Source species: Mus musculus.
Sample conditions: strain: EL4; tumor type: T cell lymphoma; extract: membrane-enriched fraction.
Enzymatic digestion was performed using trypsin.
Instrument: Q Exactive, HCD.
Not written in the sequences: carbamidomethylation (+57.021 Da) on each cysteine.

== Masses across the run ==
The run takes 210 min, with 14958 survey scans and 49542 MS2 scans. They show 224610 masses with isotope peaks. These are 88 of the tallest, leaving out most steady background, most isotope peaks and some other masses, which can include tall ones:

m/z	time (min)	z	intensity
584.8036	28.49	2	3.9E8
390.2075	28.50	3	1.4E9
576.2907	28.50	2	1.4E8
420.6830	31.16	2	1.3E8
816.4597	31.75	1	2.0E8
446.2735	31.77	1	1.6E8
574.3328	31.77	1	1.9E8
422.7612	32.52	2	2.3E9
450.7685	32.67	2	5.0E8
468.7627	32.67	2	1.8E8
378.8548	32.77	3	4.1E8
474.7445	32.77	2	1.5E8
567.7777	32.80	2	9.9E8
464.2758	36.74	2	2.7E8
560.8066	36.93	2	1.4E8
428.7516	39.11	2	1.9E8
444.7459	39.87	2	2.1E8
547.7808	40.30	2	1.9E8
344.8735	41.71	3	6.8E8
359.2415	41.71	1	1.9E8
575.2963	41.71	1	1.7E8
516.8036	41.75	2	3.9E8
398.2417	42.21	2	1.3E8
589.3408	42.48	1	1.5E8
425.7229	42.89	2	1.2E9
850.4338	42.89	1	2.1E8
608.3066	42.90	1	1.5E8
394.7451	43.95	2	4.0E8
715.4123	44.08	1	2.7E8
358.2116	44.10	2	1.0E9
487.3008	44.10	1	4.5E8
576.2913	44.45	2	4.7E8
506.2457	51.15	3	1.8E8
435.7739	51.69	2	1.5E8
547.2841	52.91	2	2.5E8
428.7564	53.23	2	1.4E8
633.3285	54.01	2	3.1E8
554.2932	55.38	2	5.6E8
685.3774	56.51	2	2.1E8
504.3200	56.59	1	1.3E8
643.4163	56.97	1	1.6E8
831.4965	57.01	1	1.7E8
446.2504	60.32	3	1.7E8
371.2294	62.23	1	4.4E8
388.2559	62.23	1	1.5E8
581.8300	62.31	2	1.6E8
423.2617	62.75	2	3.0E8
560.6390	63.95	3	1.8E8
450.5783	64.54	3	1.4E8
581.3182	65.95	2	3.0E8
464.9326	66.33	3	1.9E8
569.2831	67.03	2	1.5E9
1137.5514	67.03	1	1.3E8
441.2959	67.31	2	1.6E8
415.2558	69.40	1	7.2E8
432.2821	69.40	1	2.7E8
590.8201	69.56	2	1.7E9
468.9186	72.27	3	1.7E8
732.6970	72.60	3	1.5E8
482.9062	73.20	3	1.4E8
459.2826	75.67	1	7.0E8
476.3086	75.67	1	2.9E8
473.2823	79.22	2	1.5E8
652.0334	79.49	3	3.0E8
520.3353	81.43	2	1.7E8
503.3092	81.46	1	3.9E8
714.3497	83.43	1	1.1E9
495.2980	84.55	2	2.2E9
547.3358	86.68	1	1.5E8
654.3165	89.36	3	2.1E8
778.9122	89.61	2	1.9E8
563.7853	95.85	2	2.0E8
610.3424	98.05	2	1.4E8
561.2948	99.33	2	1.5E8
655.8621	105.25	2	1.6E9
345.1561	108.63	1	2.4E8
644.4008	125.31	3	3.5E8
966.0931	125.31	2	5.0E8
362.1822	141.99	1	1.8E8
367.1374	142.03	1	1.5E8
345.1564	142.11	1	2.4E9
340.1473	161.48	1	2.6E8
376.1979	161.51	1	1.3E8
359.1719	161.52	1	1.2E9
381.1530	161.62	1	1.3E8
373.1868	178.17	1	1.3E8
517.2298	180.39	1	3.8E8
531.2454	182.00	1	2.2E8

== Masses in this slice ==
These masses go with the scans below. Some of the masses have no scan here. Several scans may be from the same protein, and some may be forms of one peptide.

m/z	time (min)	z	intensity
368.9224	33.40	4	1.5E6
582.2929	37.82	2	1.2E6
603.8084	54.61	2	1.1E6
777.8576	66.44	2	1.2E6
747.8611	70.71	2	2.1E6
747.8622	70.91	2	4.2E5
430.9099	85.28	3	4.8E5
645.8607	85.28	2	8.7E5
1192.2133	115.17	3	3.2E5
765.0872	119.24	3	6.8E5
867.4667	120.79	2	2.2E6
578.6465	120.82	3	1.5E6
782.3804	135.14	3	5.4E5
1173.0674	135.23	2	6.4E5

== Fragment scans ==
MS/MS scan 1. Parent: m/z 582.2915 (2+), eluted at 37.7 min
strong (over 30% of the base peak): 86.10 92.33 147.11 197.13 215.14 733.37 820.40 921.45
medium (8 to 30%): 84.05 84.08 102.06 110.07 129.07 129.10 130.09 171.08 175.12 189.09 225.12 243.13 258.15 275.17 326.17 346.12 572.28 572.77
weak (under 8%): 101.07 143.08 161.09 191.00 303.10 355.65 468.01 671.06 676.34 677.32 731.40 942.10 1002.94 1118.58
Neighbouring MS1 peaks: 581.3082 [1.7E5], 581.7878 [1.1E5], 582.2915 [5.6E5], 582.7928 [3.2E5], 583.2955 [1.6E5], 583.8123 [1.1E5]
Leading candidate: EITSGCQIQK
Chance of being right: 99%
Other contenders: none in contention
Source protein: Cytokine receptor common subunit gamma (Il2rg, P34902)
Peak assignments: {"y1": 147.11, "y2": 275.17, "y5": 676.34, "y6": 733.37, "y7": 820.40, "y8": 921.45, "b2": 243.13, "y1-18": 129.10, "y1-17": 130.09, "y2-17": 258.15, "b2-18": 225.12, "b3-18": 326.17, "a1": 102.06, "a2": 215.14, "internal TS-28": 161.09, "internal TS-18": 171.08, "internal TS": 189.09, "internal GCQ": 346.12, "imm. E-18": 84.05, "imm. K-17": 84.08, "imm. L/I": 86.10, "imm. Q": 101.07}

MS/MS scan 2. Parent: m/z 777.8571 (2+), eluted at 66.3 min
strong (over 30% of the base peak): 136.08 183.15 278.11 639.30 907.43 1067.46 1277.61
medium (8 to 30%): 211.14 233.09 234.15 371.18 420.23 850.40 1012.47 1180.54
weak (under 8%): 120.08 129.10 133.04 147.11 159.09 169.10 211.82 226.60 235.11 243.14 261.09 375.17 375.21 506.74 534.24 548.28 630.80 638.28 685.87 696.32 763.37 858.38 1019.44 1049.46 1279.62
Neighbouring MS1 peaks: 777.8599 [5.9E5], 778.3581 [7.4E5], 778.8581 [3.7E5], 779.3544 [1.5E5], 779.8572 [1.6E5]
Leading candidate: YNPICGSSQQWSK
Chance of being right: 99%
Other contenders: none in contention
Source protein: Cytokine receptor common subunit gamma (Il2rg, P34902)
Peak assignments: {"y1": 147.11, "y2": 234.15, "y3": 420.23, "y4": 548.28, "y6": 763.37, "y7": 850.40, "y8": 907.43, "y9": 1067.46, "y9^2+": 534.24, "y10": 1180.54, "y11": 1277.61, "y11^2+": 639.30, "y12^2+": 696.32, "b2": 278.11, "b3": 375.17, "y1-18": 129.10, "y9-18": 1049.46, "y11-17^2+": 630.80, "b2-17": 261.09, "internal PI-28": 183.15, "internal PI": 211.14, "internal PIC": 371.18, "imm. C(cam)": 133.04, "imm. Y": 136.08, "imm. W": 159.09}

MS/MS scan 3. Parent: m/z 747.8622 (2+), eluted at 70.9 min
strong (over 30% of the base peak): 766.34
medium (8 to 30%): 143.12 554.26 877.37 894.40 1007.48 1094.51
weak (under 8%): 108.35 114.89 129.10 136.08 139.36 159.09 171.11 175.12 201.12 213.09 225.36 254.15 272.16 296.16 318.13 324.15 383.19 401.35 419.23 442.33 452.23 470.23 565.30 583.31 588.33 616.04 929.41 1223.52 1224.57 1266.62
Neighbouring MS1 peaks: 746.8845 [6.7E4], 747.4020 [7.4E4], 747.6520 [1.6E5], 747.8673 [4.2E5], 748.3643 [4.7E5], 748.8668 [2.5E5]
Leading candidate: GLTESLQPDYSER
Chance of being right: 99%
Other contenders: none in contention
Source protein: Cytokine receptor common subunit gamma (Il2rg, P34902)
Peak assignments: {"y1": 175.12, "y4": 554.26, "y6": 766.34, "y7": 894.40, "y8": 1007.48, "y9": 1094.51, "b2": 171.11, "b3": 272.16, "y7-17": 877.37, "b3-18": 254.15, "b4-18": 383.19, "b5-18": 470.23, "b6-18": 583.31, "a2": 143.12, "internal SL": 201.12, "internal PD": 213.09, "internal TES": 318.13, "imm. Y": 136.08}

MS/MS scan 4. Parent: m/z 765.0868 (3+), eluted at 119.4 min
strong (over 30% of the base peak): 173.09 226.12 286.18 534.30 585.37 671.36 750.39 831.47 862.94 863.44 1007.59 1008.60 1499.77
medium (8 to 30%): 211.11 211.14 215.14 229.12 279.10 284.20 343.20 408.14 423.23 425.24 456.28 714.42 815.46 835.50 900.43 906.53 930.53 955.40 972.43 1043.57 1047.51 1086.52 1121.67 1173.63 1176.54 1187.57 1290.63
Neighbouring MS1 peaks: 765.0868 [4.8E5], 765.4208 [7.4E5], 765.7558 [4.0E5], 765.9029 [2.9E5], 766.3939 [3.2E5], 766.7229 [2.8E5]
Leading candidate: TAILGLPQPLLEFNDHPVYR
Chance of being right: 99%
Other contenders: none in contention
Source protein: Exportin-5 (Xpo5, Q924C1)
Peak assignments: {"y4": 534.30, "y5": 671.36, "y7": 900.43, "y8": 1047.51, "y9": 1176.54, "y12": 1499.77, "y12^2+": 750.39, "y14^2+": 862.94, "b2": 173.09, "b3": 286.18, "b5": 456.28, "internal LP": 211.14, "internal PQ": 226.12, "internal ILG": 284.20, "y14^2+ 13C": 863.44}

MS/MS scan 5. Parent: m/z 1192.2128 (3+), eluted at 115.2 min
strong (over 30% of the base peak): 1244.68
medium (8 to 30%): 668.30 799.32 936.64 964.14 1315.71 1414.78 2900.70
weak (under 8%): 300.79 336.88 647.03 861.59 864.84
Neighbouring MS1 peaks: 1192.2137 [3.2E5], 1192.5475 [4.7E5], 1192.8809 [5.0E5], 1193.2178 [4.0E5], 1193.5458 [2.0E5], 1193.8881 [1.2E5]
Leading candidate: TADHTAAPTADGDDEEMMATEVAPSSVVELTDLGK
Chance of being right: 60%
Other contenders: none in contention
Source protein: Exportin-5 (Xpo5, Q924C1), if the peptide is right
Peak assignments: {"y12": 1244.68, "y13": 1315.71, "y14": 1414.78, "b7": 668.30, "b16^2+": 799.32, "b17^2+": 864.84}

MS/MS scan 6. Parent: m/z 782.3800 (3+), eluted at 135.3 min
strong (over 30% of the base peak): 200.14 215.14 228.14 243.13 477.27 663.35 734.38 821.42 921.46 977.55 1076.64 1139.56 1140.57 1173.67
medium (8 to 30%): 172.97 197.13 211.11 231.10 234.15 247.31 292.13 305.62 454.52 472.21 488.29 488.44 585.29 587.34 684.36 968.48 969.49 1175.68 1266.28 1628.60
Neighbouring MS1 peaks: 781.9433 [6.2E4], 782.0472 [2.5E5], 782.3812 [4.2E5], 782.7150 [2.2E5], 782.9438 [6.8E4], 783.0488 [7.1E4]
Leading candidate: NLEDLVTEYQGNFSAWSGVSK at M+1
Chance of being right: 99%
Other contenders: none in contention
Source protein: Cytokine receptor common subunit gamma (Il2rg, P34902)
Peak assignments: {"y2": 234.15, "y5": 477.27, "y6": 663.35, "y7": 734.38, "y8": 821.42, "y9": 968.48, "y11": 1139.56, "b2": 228.14, "b4": 472.21, "b5": 585.29, "b6": 684.36, "b2-17": 211.11, "a2": 200.14, "y11 13C": 1140.57}

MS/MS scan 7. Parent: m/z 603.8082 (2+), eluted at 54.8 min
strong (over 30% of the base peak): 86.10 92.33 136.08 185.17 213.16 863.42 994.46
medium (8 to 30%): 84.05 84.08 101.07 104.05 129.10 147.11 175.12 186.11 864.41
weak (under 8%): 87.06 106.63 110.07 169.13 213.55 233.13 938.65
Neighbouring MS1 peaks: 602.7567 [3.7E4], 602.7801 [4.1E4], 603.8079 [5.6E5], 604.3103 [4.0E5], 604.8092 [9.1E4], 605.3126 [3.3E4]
Leading candidate: VLMSSANEDIK
Chance of being right: 90%
Other contenders: none in contention
Source protein: Cytokine receptor common subunit gamma (Il2rg, P34902)
Peak assignments: {"y1": 147.11, "y8": 863.42, "y9": 994.46, "b2": 213.16, "y1-18": 129.10, "a2": 185.17, "imm. E-18": 84.05, "imm. K-17": 84.08, "imm. L/I": 86.10, "imm. N": 87.06, "imm. M": 104.05}

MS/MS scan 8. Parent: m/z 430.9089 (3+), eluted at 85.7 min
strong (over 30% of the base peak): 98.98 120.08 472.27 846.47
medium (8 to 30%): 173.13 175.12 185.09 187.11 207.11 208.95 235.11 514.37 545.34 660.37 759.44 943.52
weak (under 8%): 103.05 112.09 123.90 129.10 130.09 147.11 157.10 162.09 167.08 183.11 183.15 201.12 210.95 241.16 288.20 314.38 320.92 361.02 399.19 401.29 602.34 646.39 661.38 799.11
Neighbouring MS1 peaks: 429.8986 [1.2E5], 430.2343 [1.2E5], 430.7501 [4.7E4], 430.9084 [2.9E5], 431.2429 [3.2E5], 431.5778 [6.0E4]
Leading candidate: FSLPSVDELKR
Chance of being right: 99%
Other contenders: none in contention
Source protein: Cytokine receptor common subunit gamma (Il2rg, P34902)
Peak assignments: {"y1": 175.12, "y4": 545.34, "y5": 660.37, "y6": 759.44, "y7": 846.47, "y8": 943.52, "y8^2+": 472.27, "b2": 235.11, "a2": 207.11, "internal PS-28": 157.10, "internal PS-18": 167.08, "internal SL-28": 173.13, "internal SL-18": 183.11, "internal PS": 185.09, "internal SV": 187.11, "internal SL": 201.12, "internal PSVD": 399.19, "imm. R-17": 112.09, "imm. F": 120.08}

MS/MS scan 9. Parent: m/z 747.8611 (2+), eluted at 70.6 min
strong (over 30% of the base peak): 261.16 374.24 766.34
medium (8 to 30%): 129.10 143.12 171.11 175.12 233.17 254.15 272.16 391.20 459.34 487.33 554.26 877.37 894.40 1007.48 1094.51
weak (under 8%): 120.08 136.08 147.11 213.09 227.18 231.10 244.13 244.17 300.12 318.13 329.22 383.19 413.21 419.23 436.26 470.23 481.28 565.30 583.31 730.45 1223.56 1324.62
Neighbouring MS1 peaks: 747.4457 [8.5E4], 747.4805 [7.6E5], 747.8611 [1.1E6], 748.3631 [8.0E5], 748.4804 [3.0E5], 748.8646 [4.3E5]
Same precursor as scan 3 and at about the same time. The peaks in common include that scan's b2, b3, y1, y4, y6, y7, y8 and y9.
Leading candidate: GLTESLQPDYSER
Chance of being right: 99%
Other contenders: none in contention
Source protein: Cytokine receptor common subunit gamma (Il2rg, P34902)
Peak assignments: {"y1": 175.12, "y3": 391.20, "y4": 554.26, "y6": 766.34, "y7": 894.40, "y8": 1007.48, "y9": 1094.51, "y10": 1223.56, "y11": 1324.62, "b2": 171.11, "b3": 272.16, "y7-17": 877.37, "b3-18": 254.15, "b4-18": 383.19, "b5-18": 470.23, "b6-18": 583.31, "a2": 143.12, "a3": 244.17, "internal PD": 213.09, "internal TE": 231.10, "internal TES-18": 300.12, "internal TES": 318.13, "imm. Y": 136.08}

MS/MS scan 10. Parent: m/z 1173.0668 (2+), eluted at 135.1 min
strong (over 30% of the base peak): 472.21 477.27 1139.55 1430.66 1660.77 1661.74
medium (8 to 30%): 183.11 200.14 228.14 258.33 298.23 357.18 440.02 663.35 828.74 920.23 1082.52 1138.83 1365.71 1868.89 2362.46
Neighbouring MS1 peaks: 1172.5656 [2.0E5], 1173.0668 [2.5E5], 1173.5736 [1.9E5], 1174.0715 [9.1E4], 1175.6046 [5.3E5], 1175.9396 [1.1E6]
Leading candidate: NLEDLVTEYQGNFSAWSGVSK at M+1
Chance of being right: 90%
Other contenders: none in contention
Source protein: Cytokine receptor common subunit gamma (Il2rg, P34902)
Peak assignments: {"y5": 477.27, "y6": 663.35, "y10": 1082.52, "y11": 1139.55, "y13": 1430.66, "y15": 1660.77, "b2": 228.14, "b3": 357.18, "b4": 472.21, "a2": 200.14}

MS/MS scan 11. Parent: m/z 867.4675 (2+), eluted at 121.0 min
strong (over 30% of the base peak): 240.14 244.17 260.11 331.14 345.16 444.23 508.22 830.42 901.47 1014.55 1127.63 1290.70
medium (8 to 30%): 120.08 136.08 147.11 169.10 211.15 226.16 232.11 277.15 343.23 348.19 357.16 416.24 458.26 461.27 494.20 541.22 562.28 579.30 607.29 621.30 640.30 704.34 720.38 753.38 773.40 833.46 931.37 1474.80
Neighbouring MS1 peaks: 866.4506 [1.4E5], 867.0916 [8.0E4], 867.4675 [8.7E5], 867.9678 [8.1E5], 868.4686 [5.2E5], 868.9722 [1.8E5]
Leading candidate: VCALYILAGTVDDVPK
Chance of being right: 99%
Other contenders: none in contention
Source protein: Malectin (Mlec, Q6ZQI3)
Peak assignments: {"y1": 147.11, "y2": 244.17, "y3": 343.23, "y4": 458.26, "y7": 773.40, "y8": 830.42, "y9": 901.47, "y10": 1014.55, "y11": 1127.63, "y12": 1290.70, "y14": 1474.80, "b2": 260.11, "b3": 331.14, "b4": 444.23, "b5": 607.29, "b6": 720.38, "b7": 833.46, "y2-18": 226.16, "a2": 232.11, "a4": 416.24, "a5": 579.30, "internal LY": 277.15, "internal CAL": 345.16, "internal ALY": 348.19, "internal ALYI": 461.27, "internal CALY": 508.22, "imm. Y": 136.08}

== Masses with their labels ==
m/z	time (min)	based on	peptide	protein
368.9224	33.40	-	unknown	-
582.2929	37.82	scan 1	EITSGCQIQK	Il2rg
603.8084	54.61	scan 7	VLMSSANEDIK	Il2rg
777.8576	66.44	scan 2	YNPICGSSQQWSK	Il2rg
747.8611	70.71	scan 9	GLTESLQPDYSER	Il2rg
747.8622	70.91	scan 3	GLTESLQPDYSER	Il2rg
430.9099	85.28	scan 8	FSLPSVDELKR	Il2rg
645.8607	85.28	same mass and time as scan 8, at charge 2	FSLPSVDELKR	Il2rg
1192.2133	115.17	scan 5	TADHTAAPTADGDDEEMMATEVAPSSVVELTDLGK (uncertain)	Xpo5, if the peptide is right
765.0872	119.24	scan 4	TAILGLPQPLLEFNDHPVYR	Xpo5
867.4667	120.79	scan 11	VCALYILAGTVDDVPK	Mlec
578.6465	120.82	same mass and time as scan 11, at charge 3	VCALYILAGTVDDVPK	Mlec
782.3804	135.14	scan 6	NLEDLVTEYQGNFSAWSGVSK at M+1	Il2rg
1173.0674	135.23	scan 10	NLEDLVTEYQGNFSAWSGVSK at M+1	Il2rg

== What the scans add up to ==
- Scans 1, 2, 3, 6, 7, 8, 9 and 10: 6 peptides of Cytokine receptor common subunit gamma (Il2rg, P34902). These scans cover residues 27-37, 110-119, 209-219, 228-240 and 295-328 of its 369 residues.